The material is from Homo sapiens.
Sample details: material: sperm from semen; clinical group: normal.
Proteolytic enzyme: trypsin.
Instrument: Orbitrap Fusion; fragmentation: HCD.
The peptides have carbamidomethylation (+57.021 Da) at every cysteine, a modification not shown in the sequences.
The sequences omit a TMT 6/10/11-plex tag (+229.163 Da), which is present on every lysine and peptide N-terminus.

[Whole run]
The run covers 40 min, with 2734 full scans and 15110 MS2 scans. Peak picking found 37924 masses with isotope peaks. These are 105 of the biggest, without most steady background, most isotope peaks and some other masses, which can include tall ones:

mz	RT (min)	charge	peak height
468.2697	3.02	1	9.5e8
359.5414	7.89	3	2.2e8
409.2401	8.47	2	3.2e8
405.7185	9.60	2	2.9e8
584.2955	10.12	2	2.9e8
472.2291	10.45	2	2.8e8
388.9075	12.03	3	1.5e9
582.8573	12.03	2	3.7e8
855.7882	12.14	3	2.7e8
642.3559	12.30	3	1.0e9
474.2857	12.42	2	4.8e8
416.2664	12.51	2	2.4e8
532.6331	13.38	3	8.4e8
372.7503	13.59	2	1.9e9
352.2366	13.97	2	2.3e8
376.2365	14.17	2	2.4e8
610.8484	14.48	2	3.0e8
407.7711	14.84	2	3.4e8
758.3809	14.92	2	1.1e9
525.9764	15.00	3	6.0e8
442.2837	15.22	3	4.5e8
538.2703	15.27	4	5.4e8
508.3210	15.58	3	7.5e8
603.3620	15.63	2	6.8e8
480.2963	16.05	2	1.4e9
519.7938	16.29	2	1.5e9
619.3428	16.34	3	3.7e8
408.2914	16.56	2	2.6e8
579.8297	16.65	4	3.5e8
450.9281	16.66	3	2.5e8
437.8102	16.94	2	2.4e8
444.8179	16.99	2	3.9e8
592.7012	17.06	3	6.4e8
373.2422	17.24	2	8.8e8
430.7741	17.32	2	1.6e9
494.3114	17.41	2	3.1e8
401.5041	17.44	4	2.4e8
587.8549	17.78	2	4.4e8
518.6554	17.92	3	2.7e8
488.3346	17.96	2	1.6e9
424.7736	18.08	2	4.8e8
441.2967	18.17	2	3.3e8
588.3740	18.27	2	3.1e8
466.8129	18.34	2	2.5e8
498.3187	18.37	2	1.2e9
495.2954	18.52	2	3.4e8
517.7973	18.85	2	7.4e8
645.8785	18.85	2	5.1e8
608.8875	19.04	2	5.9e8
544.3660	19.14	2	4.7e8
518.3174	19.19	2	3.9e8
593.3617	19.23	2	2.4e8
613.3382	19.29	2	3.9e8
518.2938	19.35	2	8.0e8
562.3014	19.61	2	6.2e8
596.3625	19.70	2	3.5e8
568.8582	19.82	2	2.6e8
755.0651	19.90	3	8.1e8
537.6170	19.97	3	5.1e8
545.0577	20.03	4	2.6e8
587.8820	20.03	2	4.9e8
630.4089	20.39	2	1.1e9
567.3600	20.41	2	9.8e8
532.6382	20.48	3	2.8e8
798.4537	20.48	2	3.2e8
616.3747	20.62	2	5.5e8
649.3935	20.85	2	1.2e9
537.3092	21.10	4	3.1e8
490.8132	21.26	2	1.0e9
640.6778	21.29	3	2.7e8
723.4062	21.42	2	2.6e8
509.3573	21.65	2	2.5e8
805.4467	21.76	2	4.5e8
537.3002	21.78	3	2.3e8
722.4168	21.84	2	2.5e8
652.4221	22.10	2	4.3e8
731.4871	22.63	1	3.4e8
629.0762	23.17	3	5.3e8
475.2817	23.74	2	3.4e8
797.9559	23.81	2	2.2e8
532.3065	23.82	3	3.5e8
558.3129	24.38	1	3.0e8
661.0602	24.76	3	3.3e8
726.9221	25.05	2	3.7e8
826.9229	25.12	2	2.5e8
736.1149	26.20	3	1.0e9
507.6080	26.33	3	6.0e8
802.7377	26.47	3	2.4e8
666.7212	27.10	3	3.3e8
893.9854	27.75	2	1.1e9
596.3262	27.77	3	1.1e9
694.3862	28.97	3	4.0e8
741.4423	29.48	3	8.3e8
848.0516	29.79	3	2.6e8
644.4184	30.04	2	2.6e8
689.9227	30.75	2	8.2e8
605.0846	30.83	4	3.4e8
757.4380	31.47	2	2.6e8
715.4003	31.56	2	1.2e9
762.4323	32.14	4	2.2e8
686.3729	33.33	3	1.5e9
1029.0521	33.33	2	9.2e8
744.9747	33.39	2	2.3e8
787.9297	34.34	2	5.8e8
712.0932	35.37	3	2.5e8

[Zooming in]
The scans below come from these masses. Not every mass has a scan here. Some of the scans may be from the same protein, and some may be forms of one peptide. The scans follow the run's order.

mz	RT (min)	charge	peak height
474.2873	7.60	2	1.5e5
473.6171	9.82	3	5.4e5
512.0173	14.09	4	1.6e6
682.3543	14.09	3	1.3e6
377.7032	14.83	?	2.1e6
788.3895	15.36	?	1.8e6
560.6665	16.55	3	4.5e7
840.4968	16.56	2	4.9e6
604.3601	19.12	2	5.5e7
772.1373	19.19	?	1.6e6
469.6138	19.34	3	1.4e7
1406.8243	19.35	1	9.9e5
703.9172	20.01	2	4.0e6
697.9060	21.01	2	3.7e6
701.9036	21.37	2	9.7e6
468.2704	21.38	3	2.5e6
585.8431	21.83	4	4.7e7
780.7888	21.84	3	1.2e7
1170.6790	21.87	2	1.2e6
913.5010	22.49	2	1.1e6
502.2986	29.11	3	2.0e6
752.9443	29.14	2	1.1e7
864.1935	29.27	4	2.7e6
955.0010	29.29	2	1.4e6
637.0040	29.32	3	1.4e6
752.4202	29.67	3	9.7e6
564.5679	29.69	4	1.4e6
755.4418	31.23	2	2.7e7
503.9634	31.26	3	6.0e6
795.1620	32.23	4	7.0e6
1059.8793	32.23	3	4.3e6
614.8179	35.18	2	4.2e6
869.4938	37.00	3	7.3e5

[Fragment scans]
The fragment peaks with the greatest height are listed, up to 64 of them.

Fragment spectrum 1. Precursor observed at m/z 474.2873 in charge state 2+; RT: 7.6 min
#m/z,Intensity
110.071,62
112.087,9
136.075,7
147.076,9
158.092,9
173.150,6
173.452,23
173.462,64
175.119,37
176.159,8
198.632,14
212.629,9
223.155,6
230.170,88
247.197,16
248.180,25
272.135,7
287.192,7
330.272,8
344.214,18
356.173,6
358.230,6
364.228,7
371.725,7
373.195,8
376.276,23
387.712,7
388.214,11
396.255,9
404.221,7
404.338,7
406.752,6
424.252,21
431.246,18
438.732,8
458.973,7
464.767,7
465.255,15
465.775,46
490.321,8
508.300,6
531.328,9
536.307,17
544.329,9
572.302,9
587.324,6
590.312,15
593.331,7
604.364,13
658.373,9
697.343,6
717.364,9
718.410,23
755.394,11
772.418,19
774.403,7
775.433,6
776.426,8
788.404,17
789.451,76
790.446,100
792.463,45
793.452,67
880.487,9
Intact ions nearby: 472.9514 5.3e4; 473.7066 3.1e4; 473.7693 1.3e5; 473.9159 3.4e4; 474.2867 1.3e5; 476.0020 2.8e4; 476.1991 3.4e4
What each peak is: none made
Sequence: unidentified

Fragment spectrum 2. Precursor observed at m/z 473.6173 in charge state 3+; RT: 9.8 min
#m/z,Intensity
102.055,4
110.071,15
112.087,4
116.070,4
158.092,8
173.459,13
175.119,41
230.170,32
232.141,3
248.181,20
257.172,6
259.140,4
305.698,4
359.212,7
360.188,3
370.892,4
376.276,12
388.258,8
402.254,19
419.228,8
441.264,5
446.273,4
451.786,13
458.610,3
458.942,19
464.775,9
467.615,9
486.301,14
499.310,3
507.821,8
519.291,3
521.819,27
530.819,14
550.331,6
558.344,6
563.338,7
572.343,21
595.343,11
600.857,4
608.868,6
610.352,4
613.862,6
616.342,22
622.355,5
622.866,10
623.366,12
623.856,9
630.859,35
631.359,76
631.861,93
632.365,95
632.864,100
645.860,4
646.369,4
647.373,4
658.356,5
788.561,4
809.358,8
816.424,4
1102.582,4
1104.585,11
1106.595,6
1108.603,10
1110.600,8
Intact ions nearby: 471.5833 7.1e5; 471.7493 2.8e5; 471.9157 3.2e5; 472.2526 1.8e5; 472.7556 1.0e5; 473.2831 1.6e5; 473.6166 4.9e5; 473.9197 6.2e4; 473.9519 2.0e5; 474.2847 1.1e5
What each peak is: y1 (175.119) | y5 (519.291) | y6 (616.342) | y8^2 (530.819) | b1 (359.212) | b3^2 (402.254) | b5^2 (486.301) | b6^2 (521.819) | b7^2 (572.343) | b8^2 (622.866) | y1-17 (158.092) | y2-17 (259.140) | y3-17 (360.188) | b7-18^2 (563.338) | b8-18^2 (613.862) | parent-18^3 (467.615) | imm E (102.055) | imm R-17 (112.087) | whole tag (230.170) | b8^2 isotope (623.366)
Sequence: ESKPAATTR, 99%

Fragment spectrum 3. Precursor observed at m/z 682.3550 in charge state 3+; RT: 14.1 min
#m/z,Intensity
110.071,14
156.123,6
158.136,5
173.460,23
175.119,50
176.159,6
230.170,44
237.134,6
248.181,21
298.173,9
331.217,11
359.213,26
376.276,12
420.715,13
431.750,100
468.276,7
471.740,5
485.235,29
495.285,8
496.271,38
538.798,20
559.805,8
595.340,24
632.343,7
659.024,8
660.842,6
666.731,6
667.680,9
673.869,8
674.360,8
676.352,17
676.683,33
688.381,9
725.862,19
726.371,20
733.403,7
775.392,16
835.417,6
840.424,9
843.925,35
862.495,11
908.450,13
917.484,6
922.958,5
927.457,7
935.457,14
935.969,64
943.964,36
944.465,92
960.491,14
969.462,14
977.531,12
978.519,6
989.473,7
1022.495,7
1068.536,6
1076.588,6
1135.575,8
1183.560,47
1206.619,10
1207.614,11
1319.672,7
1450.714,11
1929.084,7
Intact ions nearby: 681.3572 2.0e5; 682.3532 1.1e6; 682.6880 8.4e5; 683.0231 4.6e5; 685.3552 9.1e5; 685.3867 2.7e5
What each peak is: y1 (175.119) | y5 (862.495) | y5^2 (431.750) | y7 (1076.588) | y7^2 (538.798) | y9 (1319.672) | y10 (1450.714) | y10^2 (725.862) | y11^2 (775.392) | y12^2 (843.925) | b1 (359.213) | b2 (496.271) | b3 (595.340) | b3^2 (298.173) | b5 (840.424) | b5^2 (420.715) | b6 (969.462) | b6^2 (485.235) | b7 (1068.536) | b8 (1183.560) | b12^2 (935.969) | y6-17 (960.491) | y12-17^2 (835.417) | b12-17^2 (927.457) | a1 (331.217) | a2 (468.276) | parent-18^3 (676.352) | parent-17^3 (676.683) | HV internal (237.134) | DTNK internal (688.381) | imm H (110.071) | whole tag (230.170)
Sequence: EHVMNEVDTNKDR, 99%

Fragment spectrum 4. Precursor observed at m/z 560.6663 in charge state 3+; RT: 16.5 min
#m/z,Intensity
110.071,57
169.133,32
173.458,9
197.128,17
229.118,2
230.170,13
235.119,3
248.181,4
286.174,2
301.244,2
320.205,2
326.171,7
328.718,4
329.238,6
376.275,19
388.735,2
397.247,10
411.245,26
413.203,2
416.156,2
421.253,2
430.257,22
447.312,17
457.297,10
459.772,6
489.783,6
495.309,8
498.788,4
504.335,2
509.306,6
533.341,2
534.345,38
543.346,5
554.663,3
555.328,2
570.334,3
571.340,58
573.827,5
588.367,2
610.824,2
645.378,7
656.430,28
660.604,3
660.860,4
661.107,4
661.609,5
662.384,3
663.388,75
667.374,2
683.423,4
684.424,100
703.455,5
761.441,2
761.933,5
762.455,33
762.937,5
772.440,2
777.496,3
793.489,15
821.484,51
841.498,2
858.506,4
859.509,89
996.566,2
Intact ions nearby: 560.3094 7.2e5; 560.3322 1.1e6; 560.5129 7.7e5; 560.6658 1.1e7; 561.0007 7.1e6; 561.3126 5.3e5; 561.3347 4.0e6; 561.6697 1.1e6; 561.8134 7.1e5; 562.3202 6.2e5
What each peak is: y1 (376.275) | y2 (447.312) | y3 (534.345) | y4 (663.388) | y5 (762.455) | y6 (859.509) | y6^2 (430.257) | y7 (996.566) | y7^2 (498.788) | y8^2 (555.328) | b1 (329.238) | b2 (457.297) | b3 (571.340) | b4 (684.424) | b5 (821.484) | b5^2 (411.245) | b6^2 (459.772) | b7^2 (509.306) | b8^2 (573.827) | y4-18 (645.378) | y6-18 (841.498) | y6-18^2 (421.253) | y7-18^2 (489.783) | y10-18^2 (667.374) | a1 (301.244) | a3 (543.346) | a4 (656.430) | a5 (793.489) | parent-18^3 (554.663) | PV-28 internal (169.133) | PV internal (197.128) | VE internal (229.118) | HP internal (235.119) | PVE internal (326.171) | PVES internal (413.203) | imm H (110.071) | whole tag (230.170)
Sequence: VQNIHPVESAK, 99%

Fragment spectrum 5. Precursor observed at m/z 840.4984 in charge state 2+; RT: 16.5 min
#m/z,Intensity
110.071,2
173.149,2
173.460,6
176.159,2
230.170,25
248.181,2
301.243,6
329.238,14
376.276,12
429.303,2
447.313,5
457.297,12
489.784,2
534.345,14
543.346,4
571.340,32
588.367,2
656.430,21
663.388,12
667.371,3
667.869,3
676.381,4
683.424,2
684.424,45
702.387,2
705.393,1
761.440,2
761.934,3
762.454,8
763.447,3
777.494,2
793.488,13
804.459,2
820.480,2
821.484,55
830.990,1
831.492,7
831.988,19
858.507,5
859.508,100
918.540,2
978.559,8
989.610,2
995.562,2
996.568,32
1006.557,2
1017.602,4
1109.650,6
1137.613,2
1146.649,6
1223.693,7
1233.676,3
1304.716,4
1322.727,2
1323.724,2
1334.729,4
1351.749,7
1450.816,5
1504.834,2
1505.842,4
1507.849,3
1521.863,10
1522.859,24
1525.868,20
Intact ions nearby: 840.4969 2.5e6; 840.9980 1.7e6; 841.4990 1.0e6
The same neutral mass as scan 4, in a different charge state and at about the same time. Shared peaks include that scan's b5, y1, y2, y3, y4, y5, y6 and y7.
What each peak is: y1 (376.276) | y2 (447.313) | y3 (534.345) | y4 (663.388) | y5 (762.454) | y6 (859.508) | y7 (996.568) | y8 (1109.650) | y9 (1223.693) | y10 (1351.749) | y10^2 (676.381) | b1 (329.238) | b2 (457.297) | b3 (571.340) | b4 (684.424) | b5 (821.484) | b6 (918.540) | b7 (1017.602) | b8 (1146.649) | b9 (1233.676) | b10 (1304.716) | y7-18 (978.559) | y7-18^2 (489.784) | y10-17 (1334.729) | y10-18^2 (667.371) | y10-17^2 (667.869) | b5-17 (804.459) | a1 (301.243) | a2 (429.303) | a3 (543.346) | a4 (656.430) | a5 (793.488) | a7 (989.610) | parent-18^2 (831.492) | parent-17^2 (831.988) | imm H (110.071) | whole tag (230.170)
Sequence: VQNIHPVESAK, 99%

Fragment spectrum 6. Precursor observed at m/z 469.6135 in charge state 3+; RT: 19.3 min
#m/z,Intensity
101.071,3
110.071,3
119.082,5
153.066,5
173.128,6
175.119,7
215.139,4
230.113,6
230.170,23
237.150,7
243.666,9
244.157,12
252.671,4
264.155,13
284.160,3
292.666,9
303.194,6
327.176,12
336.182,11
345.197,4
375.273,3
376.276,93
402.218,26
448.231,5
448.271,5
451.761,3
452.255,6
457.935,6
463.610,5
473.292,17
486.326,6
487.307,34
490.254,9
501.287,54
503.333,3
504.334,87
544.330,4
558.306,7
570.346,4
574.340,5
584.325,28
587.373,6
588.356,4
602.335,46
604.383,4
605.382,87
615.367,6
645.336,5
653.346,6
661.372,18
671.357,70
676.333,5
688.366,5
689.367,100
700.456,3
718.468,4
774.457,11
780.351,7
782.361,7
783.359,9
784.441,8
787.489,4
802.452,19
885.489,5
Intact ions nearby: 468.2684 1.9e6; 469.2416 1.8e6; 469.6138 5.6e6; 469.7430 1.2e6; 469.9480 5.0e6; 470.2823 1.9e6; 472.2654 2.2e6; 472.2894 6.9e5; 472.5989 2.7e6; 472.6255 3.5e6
What each peak is: y1 (376.276) | y2 (504.334) | y2^2 (252.671) | y3 (605.382) | y3^2 (303.194) | y4 (718.468) | b4 (574.340) | b5 (689.367) | b6 (802.452) | y2-18 (486.326) | y2-17 (487.307) | y2-17^2 (244.157) | y3-18 (587.373) | y3-17 (588.356) | y4-18 (700.456) | b5-18 (671.357) | b6-18 (784.441) | b7-18 (885.489) | a5 (661.372) | a6 (774.457) | parent-18^3 (463.610) | IT internal (215.139) | TQ internal (230.113) | imm Q (101.071) | whole tag (230.170)
Sequence: SSGLDITQK, 99%

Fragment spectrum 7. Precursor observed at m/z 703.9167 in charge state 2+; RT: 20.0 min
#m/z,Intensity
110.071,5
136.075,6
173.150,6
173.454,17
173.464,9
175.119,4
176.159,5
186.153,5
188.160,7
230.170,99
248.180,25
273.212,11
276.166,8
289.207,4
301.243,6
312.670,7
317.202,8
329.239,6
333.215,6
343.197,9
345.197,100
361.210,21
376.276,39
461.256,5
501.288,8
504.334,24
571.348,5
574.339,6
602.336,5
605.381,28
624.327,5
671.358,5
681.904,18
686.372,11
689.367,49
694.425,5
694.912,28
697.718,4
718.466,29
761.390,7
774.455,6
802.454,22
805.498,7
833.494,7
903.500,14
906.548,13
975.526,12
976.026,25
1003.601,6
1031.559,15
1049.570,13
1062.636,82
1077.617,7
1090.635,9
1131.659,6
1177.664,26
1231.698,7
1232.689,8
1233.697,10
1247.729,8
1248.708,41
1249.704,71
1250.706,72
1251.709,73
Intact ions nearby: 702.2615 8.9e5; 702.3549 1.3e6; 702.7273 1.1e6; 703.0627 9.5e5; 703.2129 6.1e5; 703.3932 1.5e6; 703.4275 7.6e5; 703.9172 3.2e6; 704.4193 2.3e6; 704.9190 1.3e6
The same neutral mass as scan 6, in a different charge state. Recurring here: scan 6's b4, b5, b6, y1, y2, y3 and y4.
What each peak is: y1 (376.276) | y2 (504.334) | y3 (605.381) | y4 (718.466) | y5 (833.494) | y7 (1003.601) | y8 (1090.635) | b1 (317.202) | b3 (461.256) | b4 (574.339) | b5 (689.367) | b6 (802.454) | b7 (903.500) | b8 (1031.559) | b5-18 (671.358) | a1 (289.207) | a6 (774.455) | parent-18^2 (694.912) | ITQ internal (343.197) | whole tag (230.170)
Sequence: SSGLDITQK, 99%

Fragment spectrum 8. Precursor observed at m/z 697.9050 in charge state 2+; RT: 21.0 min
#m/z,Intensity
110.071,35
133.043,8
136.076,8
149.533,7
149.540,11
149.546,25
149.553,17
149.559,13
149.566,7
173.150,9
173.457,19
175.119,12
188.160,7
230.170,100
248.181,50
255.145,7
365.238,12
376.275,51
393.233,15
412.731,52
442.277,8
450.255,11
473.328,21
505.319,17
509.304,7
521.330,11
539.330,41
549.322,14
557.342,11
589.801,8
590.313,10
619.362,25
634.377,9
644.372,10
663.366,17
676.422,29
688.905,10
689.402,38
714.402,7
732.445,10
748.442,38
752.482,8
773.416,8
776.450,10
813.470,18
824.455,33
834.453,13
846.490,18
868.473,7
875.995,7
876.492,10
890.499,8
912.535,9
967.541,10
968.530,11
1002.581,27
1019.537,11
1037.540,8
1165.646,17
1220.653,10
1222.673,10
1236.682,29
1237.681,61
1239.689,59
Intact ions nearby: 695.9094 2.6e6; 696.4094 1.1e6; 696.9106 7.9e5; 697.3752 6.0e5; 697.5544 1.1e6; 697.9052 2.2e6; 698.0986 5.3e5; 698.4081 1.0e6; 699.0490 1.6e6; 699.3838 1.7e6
What each peak is: y1 (376.275) | y2 (505.319) | y3 (619.362) | y4 (732.445) | y5 (846.490) | y7 (1002.581) | b1 (393.233) | b2 (450.255) | b3 (549.322) | b4 (663.366) | b5 (776.450) | b6 (890.499) | b7 (1019.537) | a1 (365.238) | a3 (521.330) | parent-18^2 (688.905) | imm Y (136.076) | whole tag (230.170)
Sequence: YGVNLNEK, 99%

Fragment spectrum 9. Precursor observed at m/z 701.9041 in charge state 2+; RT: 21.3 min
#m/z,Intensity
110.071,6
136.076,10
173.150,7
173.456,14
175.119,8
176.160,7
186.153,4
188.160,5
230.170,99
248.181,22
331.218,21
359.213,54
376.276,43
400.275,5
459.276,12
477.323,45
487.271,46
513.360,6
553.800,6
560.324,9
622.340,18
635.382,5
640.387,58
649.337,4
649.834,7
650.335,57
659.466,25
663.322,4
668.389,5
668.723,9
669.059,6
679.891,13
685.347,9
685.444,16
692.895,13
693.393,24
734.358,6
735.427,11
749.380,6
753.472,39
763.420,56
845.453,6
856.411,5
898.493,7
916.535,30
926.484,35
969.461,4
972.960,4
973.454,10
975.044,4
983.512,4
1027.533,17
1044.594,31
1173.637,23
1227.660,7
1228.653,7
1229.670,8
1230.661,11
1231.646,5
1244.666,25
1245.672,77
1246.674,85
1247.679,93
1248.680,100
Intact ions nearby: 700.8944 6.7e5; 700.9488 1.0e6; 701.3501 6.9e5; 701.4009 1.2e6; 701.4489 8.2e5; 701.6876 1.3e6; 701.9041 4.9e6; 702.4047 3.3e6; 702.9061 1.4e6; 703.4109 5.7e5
What each peak is: y1 (376.276) | y2 (477.323) | y3 (640.387) | y4 (753.472) | y5 (916.535) | y6 (1044.594) | b1 (359.213) | b2 (487.271) | b3 (650.335) | b4 (763.420) | b5 (926.484) | b6 (1027.533) | a1 (331.218) | a2 (459.276) | a3 (622.340) | a4 (735.427) | a5 (898.493) | parent-18^2 (692.895) | parent-17^2 (693.393) | imm Y (136.076) | whole tag (230.170)
Sequence: EQYLYTK, 99%

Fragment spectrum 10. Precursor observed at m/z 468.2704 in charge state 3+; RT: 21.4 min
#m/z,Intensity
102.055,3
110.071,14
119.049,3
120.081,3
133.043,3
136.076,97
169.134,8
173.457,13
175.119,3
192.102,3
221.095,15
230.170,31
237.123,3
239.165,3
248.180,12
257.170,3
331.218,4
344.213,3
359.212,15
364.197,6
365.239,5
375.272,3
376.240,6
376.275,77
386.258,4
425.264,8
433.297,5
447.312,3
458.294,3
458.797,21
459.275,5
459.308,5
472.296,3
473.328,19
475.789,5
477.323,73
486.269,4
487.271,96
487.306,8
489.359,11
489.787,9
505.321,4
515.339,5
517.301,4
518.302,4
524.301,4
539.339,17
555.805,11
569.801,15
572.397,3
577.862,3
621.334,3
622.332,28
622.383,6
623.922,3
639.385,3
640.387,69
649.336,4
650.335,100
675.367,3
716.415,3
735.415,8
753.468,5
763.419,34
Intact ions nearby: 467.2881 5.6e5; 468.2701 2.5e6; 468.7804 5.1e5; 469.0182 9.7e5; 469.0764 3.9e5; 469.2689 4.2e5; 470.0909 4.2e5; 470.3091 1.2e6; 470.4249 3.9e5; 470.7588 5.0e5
Same neutral mass as scan 9, in a different charge state and at about the same time. The peaks in common include scan 9's b1, b2, b3, b4, y1, y2, y3 and y4.
What each peak is: y1 (376.275) | y2 (477.323) | y2^2 (239.165) | y3 (640.387) | y4 (753.468) | b1 (359.212) | b2 (487.271) | b3 (650.335) | b4 (763.419) | y2-18 (459.308) | a1 (331.218) | a2 (459.275) | imm E (102.055) | imm Y (136.076) | whole tag (230.170)
Sequence: EQYLYTK, 99%

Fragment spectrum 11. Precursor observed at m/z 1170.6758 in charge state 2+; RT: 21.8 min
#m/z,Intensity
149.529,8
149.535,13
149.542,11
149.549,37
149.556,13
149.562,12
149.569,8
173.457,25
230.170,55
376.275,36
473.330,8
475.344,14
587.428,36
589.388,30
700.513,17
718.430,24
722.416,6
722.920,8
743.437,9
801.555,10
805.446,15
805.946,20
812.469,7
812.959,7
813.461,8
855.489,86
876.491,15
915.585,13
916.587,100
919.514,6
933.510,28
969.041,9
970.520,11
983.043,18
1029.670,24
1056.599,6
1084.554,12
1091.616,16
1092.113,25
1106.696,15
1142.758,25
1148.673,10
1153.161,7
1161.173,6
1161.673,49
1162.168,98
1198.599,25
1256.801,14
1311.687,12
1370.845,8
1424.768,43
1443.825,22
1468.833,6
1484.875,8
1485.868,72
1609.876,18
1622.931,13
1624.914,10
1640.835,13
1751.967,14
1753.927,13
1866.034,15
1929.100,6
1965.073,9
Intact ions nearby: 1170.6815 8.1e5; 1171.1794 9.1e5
What each peak is: y1 (376.275) | y2 (475.344) | y3 (589.388) | y4 (718.430) | y5 (855.489) | y6 (970.520) | y7 (1084.554) | y8 (1198.599) | y9 (1311.687) | y10 (1424.768) | y12 (1640.835) | y13 (1753.927) | b1 (587.428) | b2 (700.513) | b3 (801.555) | b4 (916.587) | b5 (1029.670) | b6 (1142.758) | b7 (1256.801) | b8 (1370.845) | b9 (1485.868) | b9^2 (743.437) | b10 (1622.931) | b11 (1751.967) | b11^2 (876.491) | b12^2 (933.510) | b13 (1965.073) | b13^2 (983.043) | b9-17 (1468.833) | parent-18^2 (1161.673) | parent-17^2 (1162.168) | whole tag (230.170)
Sequence: KLTDIINNDHENVK, 99%

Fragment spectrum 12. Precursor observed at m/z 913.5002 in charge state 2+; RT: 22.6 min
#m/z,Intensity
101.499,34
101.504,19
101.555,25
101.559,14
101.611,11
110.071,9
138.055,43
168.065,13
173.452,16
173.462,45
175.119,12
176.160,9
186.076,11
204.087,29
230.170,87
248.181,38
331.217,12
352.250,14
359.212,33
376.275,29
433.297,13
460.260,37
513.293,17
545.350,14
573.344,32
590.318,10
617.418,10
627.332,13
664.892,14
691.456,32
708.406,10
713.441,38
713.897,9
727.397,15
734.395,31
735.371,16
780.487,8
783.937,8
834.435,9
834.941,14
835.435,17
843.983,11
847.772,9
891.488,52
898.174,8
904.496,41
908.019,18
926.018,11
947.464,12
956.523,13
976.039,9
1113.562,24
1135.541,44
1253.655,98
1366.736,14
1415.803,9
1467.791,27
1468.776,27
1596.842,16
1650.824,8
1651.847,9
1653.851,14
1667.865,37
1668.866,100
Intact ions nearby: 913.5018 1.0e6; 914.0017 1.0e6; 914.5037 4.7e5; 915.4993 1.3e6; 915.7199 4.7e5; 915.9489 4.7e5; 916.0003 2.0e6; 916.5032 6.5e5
What each peak is: y1 (376.275) | y4 (691.456) | y6 (956.523) | y9 (1253.655) | y9^2 (627.332) | y10 (1366.736) | y11 (1467.791) | y11^2 (734.395) | b1 (359.212) | b2 (460.260) | b3 (573.344) | b8 (1135.541) | a1 (331.217) | a3 (545.350) | parent-18^2 (904.496) | whole tag (230.170)
Sequence: ETLPAEQDLTTK and a sodium ion in place of a proton (+21.982 Da), position not fixed by the fragments, 90%

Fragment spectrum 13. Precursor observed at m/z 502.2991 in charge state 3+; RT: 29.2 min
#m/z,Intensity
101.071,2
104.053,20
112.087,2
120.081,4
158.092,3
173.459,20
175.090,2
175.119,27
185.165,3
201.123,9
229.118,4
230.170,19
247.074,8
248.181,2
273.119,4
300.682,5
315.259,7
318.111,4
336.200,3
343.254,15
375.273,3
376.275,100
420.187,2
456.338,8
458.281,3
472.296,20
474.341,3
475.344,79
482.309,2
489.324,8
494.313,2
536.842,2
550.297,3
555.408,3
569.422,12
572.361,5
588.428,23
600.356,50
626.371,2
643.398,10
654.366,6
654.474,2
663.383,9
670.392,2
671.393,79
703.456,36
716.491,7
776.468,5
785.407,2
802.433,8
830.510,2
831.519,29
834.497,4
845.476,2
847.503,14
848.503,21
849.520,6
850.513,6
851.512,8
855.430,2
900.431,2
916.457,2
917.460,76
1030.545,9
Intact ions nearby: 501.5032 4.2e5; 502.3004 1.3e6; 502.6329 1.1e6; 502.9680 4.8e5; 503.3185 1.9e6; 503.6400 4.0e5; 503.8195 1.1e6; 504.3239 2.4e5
What each peak is: y1 (376.275) | y2 (475.344) | y3 (588.428) | y4 (703.456) | y5 (834.497) | b1 (343.254) | b2 (472.296) | b3 (600.356) | b4 (671.393) | b5 (802.433) | b6 (917.460) | b7 (1030.545) | b4-17 (654.366) | b5-17 (785.407) | b6-17 (900.431) | a1 (315.259) | a3 (572.361) | a4 (643.398) | DL-28 internal (201.123) | DL internal (229.118) | MD internal (247.074) | AMD internal (318.111) | imm Q (101.071) | imm M (104.053) | whole tag (230.170)
Sequence: IEQAMDLVK, 99%

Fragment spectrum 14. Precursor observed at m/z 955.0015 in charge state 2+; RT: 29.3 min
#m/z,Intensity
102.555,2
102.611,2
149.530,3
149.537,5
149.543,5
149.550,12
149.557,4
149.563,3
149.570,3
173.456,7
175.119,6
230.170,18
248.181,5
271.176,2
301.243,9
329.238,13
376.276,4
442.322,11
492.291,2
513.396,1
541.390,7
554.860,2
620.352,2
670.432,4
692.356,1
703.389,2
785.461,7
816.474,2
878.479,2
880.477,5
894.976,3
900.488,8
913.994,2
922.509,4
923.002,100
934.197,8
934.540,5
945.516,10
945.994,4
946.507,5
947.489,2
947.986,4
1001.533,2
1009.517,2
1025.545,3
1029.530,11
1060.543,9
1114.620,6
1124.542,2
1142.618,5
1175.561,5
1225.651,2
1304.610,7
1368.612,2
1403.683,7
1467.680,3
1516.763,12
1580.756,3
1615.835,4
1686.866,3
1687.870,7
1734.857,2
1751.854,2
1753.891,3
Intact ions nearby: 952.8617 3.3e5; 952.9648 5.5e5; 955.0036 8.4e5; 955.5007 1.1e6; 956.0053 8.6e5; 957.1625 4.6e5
What each peak is: y1 (175.119) | y4 (492.291) | y5 (620.352) | y7 (880.477) | y8 (1009.517) | y9 (1124.542) | y11 (1368.612) | y12 (1467.680) | y13 (1580.756) | b1 (329.238) | b2 (442.322) | b3 (541.390) | b4 (670.432) | b5 (785.461) | b6 (900.488) | b7 (1029.530) | b8 (1142.618) | y2-17 (271.176) | y6-64 (703.389) | y7-64 (816.474) | y8-64 (945.516) | y9-64 (1060.543) | y10-64 (1175.561) | y11-64 (1304.610) | y12-64 (1403.683) | y13-64 (1516.763) | b9-64 (1225.651) | a1 (301.243) | a3 (513.396) | a7 (1001.533) | a8 (1114.620) | parent-64^2 (923.002) | parent-18^2 (945.994) | whole tag (230.170)
Sequence: VLVEDDEIM[Oxidation]QGFIR, 99%

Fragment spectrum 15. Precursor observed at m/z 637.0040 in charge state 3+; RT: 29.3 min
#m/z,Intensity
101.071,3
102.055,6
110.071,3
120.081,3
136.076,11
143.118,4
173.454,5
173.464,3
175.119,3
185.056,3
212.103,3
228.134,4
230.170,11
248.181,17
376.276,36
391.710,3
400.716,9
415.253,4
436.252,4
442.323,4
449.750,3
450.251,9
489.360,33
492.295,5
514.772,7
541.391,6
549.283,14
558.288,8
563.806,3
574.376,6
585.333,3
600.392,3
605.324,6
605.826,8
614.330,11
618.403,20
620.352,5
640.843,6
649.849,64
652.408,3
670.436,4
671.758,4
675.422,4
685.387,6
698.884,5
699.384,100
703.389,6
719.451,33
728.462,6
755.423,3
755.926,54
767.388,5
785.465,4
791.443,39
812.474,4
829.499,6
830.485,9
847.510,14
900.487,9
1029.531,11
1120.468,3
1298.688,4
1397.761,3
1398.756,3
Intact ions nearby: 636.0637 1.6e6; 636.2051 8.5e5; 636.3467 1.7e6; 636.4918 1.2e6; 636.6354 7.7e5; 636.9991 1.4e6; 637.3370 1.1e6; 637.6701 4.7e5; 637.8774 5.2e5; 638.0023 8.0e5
Same neutral mass as scan 14, at another charge and at about the same time. Shared peaks include scan 14's b3, b4, b5, b6, b7, y1, y4 and y5.
What each peak is: y1 (175.119) | y4 (492.295) | y5 (620.352) | y6 (767.388) | b2 (442.323) | b3 (541.391) | b4 (670.436) | b5 (785.465) | b6 (900.487) | b7 (1029.531) | y6-64 (703.389) | imm Q (101.071) | imm E (102.055) | imm F (120.081) | whole tag (230.170)
Sequence: VLVEDDEIM[Oxidation]QGFIR, 90%

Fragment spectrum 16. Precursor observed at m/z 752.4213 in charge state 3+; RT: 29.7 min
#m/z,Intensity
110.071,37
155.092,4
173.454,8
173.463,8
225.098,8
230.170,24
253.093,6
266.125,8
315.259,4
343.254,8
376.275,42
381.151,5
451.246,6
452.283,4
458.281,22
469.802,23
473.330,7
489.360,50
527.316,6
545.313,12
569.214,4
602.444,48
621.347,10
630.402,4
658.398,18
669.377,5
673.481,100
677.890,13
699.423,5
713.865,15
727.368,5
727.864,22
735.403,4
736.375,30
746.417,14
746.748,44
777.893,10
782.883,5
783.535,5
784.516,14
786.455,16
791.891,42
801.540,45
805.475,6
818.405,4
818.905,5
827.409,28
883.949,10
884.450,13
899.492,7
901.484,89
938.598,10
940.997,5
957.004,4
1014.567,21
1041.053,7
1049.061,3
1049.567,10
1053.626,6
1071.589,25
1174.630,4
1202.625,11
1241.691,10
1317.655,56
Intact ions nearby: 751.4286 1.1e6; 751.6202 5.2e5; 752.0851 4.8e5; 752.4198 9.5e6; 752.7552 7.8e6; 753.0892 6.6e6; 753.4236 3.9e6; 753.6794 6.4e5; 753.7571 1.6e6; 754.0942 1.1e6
What each peak is: y1 (376.275) | y2 (489.360) | y3 (602.444) | y4 (673.481) | y5 (801.540) | y6 (938.598) | y6^2 (469.802) | y7 (1053.626) | y7^2 (527.316) | y9 (1241.691) | y9^2 (621.347) | y10^2 (677.890) | y11^2 (735.403) | y14^2 (899.492) | y15^2 (957.004) | b1 (343.254) | b2 (458.281) | b3 (545.313) | b4 (658.398) | b5 (786.455) | b6 (901.484) | b7 (1014.567) | b8 (1071.589) | b9 (1202.625) | b10 (1317.655) | b11^2 (727.864) | b12^2 (791.891) | b13^2 (827.409) | b14^2 (883.949) | y5-17 (784.516) | y10-17^2 (669.377) | b6-17 (884.450) | b12-18^2 (782.883) | b13-18^2 (818.405) | a1 (315.259) | a4 (630.402) | a9 (1174.630) | parent-18^3 (746.417) | parent-17^3 (746.748) | DH-28 internal (225.098) | DH internal (253.093) | HQ internal (266.125) | DHQ internal (381.151) | imm H (110.071) | whole tag (230.170) | b13-18^2 isotope (818.905)
Sequence: LDSLQDIGMDHQALLK, 99%

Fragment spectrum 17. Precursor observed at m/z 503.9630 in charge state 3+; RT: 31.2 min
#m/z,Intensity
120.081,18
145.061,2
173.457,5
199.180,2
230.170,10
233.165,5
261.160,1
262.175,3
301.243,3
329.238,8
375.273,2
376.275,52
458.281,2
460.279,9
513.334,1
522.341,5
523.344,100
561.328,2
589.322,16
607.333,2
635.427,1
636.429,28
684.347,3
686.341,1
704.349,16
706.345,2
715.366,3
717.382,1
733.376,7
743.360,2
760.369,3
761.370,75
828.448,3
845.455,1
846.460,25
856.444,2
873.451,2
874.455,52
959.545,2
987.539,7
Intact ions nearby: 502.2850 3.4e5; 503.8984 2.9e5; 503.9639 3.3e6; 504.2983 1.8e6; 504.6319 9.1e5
What each peak is: y1 (376.275) | y2 (523.344) | y2^2 (262.175) | y3 (636.429) | b1 (329.238) | b2 (460.279) | b3 (589.322) | b4 (704.349) | b5 (761.370) | b6 (874.455) | b7 (987.539) | b4-18 (686.341) | b5-18 (743.360) | b6-18 (856.444) | a1 (301.243) | a3 (561.328) | a5 (733.376) | a6 (846.460) | a7 (959.545) | LF-28 internal (233.165) | LF internal (261.160) | imm F (120.081) | whole tag (230.170)
Sequence: VMEN[Deamidated]GLLFK, 99%

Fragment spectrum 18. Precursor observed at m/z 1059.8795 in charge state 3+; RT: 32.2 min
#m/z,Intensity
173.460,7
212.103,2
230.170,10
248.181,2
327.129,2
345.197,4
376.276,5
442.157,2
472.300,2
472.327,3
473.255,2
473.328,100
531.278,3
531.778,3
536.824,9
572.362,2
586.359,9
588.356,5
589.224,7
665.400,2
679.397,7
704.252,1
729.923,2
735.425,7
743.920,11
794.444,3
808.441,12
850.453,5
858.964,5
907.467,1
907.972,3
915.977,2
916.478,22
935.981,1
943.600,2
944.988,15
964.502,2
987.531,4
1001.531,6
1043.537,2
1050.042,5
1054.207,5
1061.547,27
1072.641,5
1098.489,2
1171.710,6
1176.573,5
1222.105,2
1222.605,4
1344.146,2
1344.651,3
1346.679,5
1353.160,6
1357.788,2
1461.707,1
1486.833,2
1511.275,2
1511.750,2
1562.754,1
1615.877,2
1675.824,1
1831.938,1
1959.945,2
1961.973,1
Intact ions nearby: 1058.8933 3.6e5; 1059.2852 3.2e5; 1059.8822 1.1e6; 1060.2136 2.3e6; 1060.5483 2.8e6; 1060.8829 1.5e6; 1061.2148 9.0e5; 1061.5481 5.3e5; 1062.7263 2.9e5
What each peak is: y1 (376.276) | y2 (473.328) | y3 (588.356) | y4 (735.425) | y5 (850.453) | y6 (964.502) | y7 (1061.547) | y7^2 (531.278) | y8 (1176.573) | y10 (1346.679) | y11 (1461.707) | y12 (1562.754) | b1 (345.197) | b2 (473.255) | b4 (943.600) | b4^2 (472.300) | b5 (1072.641) | b5^2 (536.824) | b6 (1171.710) | b6^2 (586.359) | b7 (1357.788) | b7^2 (679.397) | b8 (1486.833) | b8^2 (743.920) | b9 (1615.877) | b9^2 (808.441) | b10^2 (858.964) | b11 (1831.938) | b11^2 (916.478) | b12^2 (944.988) | b13^2 (1001.531) | b17^2 (1222.105) | b19^2 (1353.160) | y7-18 (1043.537) | b11-18^2 (907.467) | b11-17^2 (907.972) | b12-18^2 (935.981) | b14-18^2 (1050.042) | b19-18^2 (1344.146) | b19-17^2 (1344.651) | parent-17^3 (1054.207) | PN internal (212.103) | DPN internal (327.129) | DPND internal (442.157) | PNDFD internal (589.224) | whole tag (230.170) | y7^2 isotope (531.778) | b17^2 isotope (1222.605)
Sequence: DQLKEVWEETDGLDPNDFDPK, 99%

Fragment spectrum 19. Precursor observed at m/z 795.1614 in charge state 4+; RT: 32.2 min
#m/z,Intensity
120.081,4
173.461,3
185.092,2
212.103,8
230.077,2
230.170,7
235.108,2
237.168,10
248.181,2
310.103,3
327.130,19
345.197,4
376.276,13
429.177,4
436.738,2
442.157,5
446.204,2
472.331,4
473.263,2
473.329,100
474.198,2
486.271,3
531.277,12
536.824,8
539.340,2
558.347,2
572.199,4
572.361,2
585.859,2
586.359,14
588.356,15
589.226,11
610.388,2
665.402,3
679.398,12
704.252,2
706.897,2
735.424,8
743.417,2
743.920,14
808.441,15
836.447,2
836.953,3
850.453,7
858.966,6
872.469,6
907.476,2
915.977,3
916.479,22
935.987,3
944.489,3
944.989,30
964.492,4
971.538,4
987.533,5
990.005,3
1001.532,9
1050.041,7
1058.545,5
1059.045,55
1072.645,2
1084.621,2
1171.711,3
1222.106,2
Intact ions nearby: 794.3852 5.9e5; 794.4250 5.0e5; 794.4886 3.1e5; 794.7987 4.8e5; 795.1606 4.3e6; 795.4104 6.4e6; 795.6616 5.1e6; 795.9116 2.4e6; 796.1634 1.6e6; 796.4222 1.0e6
Same neutral mass as scan 18, in a different charge state and at about the same time. Recurring here: scan 18's b17^2, y1, y2, y3, y4, y5, y6 and y7^2.
What each peak is: y1 (376.276) | y2 (473.329) | y2^2 (237.168) | y3 (588.356) | y4 (735.424) | y5 (850.453) | y6 (964.492) | y7^2 (531.277) | b1 (345.197) | b5 (1072.645) | b5^2 (536.824) | b6 (1171.711) | b6^2 (586.359) | b7^2 (679.398) | b8^2 (743.920) | b9^2 (808.441) | b10^2 (858.966) | b11^2 (916.479) | b12^2 (944.989) | b13^2 (1001.532) | b14^2 (1059.045) | b17^2 (1222.106) | b11-18^2 (907.476) | b12-18^2 (935.987) | b14-18^2 (1050.041) | a3 (558.347) | PN internal (212.103) | ND internal (230.077) | DPN internal (327.130) | DPND internal (442.157) | PNDF internal (474.198) | PNDFD internal (589.226) | imm F (120.081) | whole tag (230.170)
Sequence: DQLKEVWEETDGLDPNDFDPK, 99%

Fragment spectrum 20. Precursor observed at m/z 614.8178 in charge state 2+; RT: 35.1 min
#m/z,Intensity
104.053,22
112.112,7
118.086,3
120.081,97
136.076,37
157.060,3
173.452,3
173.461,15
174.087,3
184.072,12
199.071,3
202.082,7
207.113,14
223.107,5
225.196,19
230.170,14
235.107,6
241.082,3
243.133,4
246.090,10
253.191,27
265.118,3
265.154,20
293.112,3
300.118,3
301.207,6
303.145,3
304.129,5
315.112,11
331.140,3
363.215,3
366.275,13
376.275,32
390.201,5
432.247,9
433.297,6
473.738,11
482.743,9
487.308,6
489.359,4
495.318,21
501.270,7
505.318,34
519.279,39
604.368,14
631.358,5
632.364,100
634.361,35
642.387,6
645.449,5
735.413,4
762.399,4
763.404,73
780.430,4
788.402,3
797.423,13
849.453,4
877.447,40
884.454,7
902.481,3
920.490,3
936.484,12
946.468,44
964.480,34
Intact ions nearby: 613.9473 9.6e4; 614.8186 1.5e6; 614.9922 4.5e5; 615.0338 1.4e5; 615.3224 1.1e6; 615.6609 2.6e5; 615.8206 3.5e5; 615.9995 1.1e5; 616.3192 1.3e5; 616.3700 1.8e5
What each peak is: y1 (118.086) | y2 (265.154) | b1 (301.207) | b2 (432.247) | b3 (519.279) | b4 (632.364) | b5 (763.404) | b6 (877.447) | b7 (964.480) | b3-18 (501.270) | b7-18 (946.468) | a4 (604.368) | a5 (735.413) | a6 (849.453) | a7 (936.484) | NS-28 internal (174.087) | NS-18 internal (184.072) | NS internal (202.082) | SF-28 internal (207.113) | SF internal (235.107) | MN internal (246.090) | imm M (104.053) | imm F (120.081) | whole tag (230.170)
Sequence: AMSIMNSFV, 99%

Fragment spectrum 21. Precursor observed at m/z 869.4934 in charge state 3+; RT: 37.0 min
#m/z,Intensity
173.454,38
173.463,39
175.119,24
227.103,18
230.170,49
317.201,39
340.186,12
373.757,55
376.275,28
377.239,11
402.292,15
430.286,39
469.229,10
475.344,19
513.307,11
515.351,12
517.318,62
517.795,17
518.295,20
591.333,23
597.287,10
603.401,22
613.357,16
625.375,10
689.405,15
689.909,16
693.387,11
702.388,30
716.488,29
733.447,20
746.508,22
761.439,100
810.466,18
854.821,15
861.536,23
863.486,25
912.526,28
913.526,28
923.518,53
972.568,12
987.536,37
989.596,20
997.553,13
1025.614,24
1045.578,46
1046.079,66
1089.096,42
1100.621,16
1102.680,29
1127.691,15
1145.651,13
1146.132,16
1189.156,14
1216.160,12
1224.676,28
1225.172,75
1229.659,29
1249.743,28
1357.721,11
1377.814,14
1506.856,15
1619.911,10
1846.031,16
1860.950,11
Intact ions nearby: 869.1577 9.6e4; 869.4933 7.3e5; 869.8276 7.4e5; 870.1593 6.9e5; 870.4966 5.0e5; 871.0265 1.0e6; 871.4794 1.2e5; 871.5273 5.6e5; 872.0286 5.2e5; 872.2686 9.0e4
What each peak is: y1 (175.119) | y4 (746.508) | y4^2 (373.757) | y5 (861.536) | y6 (989.596) | y7 (1102.680) | y8 (1249.743) | y8^2 (625.375) | y9 (1377.814) | y9^2 (689.405) | y10 (1506.856) | y11^2 (810.466) | y13 (1846.031) | y13^2 (923.518) | y15^2 (1045.578) | y16^2 (1089.096) | b1 (317.201) | b2 (430.286) | b3 (517.318) | b5 (761.439) | b7 (987.536) | b8 (1100.621) | b9 (1229.659) | b10 (1357.721) | b14 (1860.950) | y2-17 (515.351) | y6-17 (972.568) | a2 (402.292) | a5 (733.447) | parent-18^3 (863.486) | PE internal (227.103) | PEL internal (340.186) | PELE internal (469.229) | PELEQ internal (597.287) | whole tag (230.170) | y9^2 isotope (689.909) | y15^2 isotope (1046.079)
Sequence: SISPFPELEQFLQDTIKR, 99%

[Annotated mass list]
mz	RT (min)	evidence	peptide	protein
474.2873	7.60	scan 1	not assigned	-
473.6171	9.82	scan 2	ESKPAATTR	AFG3L2
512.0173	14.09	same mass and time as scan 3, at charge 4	EHVMNEVDTNKDR	NUCB2
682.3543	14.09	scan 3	EHVMNEVDTNKDR	NUCB2
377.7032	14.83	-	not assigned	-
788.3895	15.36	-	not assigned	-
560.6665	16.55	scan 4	VQNIHPVESAK	NUCB2
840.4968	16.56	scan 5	VQNIHPVESAK	NUCB2
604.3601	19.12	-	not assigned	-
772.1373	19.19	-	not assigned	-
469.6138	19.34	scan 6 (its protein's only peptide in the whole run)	SSGLDITQK	TXNRD3 (rests on one peptide)
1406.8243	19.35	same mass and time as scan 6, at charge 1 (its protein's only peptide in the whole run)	SSGLDITQK	TXNRD3 (rests on one peptide)
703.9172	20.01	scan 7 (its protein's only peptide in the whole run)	SSGLDITQK	TXNRD3 (rests on one peptide)
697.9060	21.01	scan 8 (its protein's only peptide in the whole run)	YGVNLNEK	ANKRD45 (rests on one peptide)
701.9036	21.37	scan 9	EQYLYTK	AFG3L2
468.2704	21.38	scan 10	EQYLYTK	AFG3L2
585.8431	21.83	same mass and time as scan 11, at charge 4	KLTDIINNDHENVK	GPD1L
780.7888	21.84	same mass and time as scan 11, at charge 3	KLTDIINNDHENVK	GPD1L
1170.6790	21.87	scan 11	KLTDIINNDHENVK	GPD1L
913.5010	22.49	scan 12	ETLPAEQDLTTK + a sodium ion in place of a proton (+21.982 Da) (site open)	PSMA1
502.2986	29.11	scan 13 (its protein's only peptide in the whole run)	IEQAMDLVK	TSC22D1 (or a close relative) (rests on one peptide)
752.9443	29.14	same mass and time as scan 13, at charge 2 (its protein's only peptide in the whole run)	IEQAMDLVK	TSC22D1 (or a close relative) (rests on one peptide)
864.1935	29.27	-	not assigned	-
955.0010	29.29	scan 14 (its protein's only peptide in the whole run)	VLVEDDEIM[Oxidation]QGFIR	PAEP (rests on one peptide)
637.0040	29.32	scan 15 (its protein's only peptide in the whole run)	VLVEDDEIM[Oxidation]QGFIR	PAEP (rests on one peptide)
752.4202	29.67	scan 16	LDSLQDIGMDHQALLK	NUCB2
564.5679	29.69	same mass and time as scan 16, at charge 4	LDSLQDIGMDHQALLK	NUCB2
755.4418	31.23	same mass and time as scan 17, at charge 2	VMEN[Deamidated]GLLFK	GPD1L
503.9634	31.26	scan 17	VMEN[Deamidated]GLLFK	GPD1L
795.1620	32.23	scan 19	DQLKEVWEETDGLDPNDFDPK	NUCB2
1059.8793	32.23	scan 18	DQLKEVWEETDGLDPNDFDPK	NUCB2
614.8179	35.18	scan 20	AMSIMNSFV	H2BC1 (or a close relative)
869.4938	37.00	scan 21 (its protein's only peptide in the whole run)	SISPFPELEQFLQDTIKR	FLAD1 (rests on one peptide)

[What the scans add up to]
- Scans 2, 9 and 10: 2 peptides of Mitochondrial inner membrane m-AAA protease component AFG3L2 (AFG3L2, Q9Y4W6). These scans cover residues 98-106 and 612-618 of its 797 residues.
- Scans 3, 4, 5, 16, 18 and 19: 4 peptides of Nucleobindin-2 (NUCB2, P80303). These scans cover residues 34-44, 122-137, 227-247 and 299-311 of its 420 residues.
- Scans 11 and 17: 2 peptides of Glycerol-3-phosphate dehydrogenase 1-like protein (GPD1L, Q8N335). These scans cover residues 51-64 and 172-180 of its 351 residues.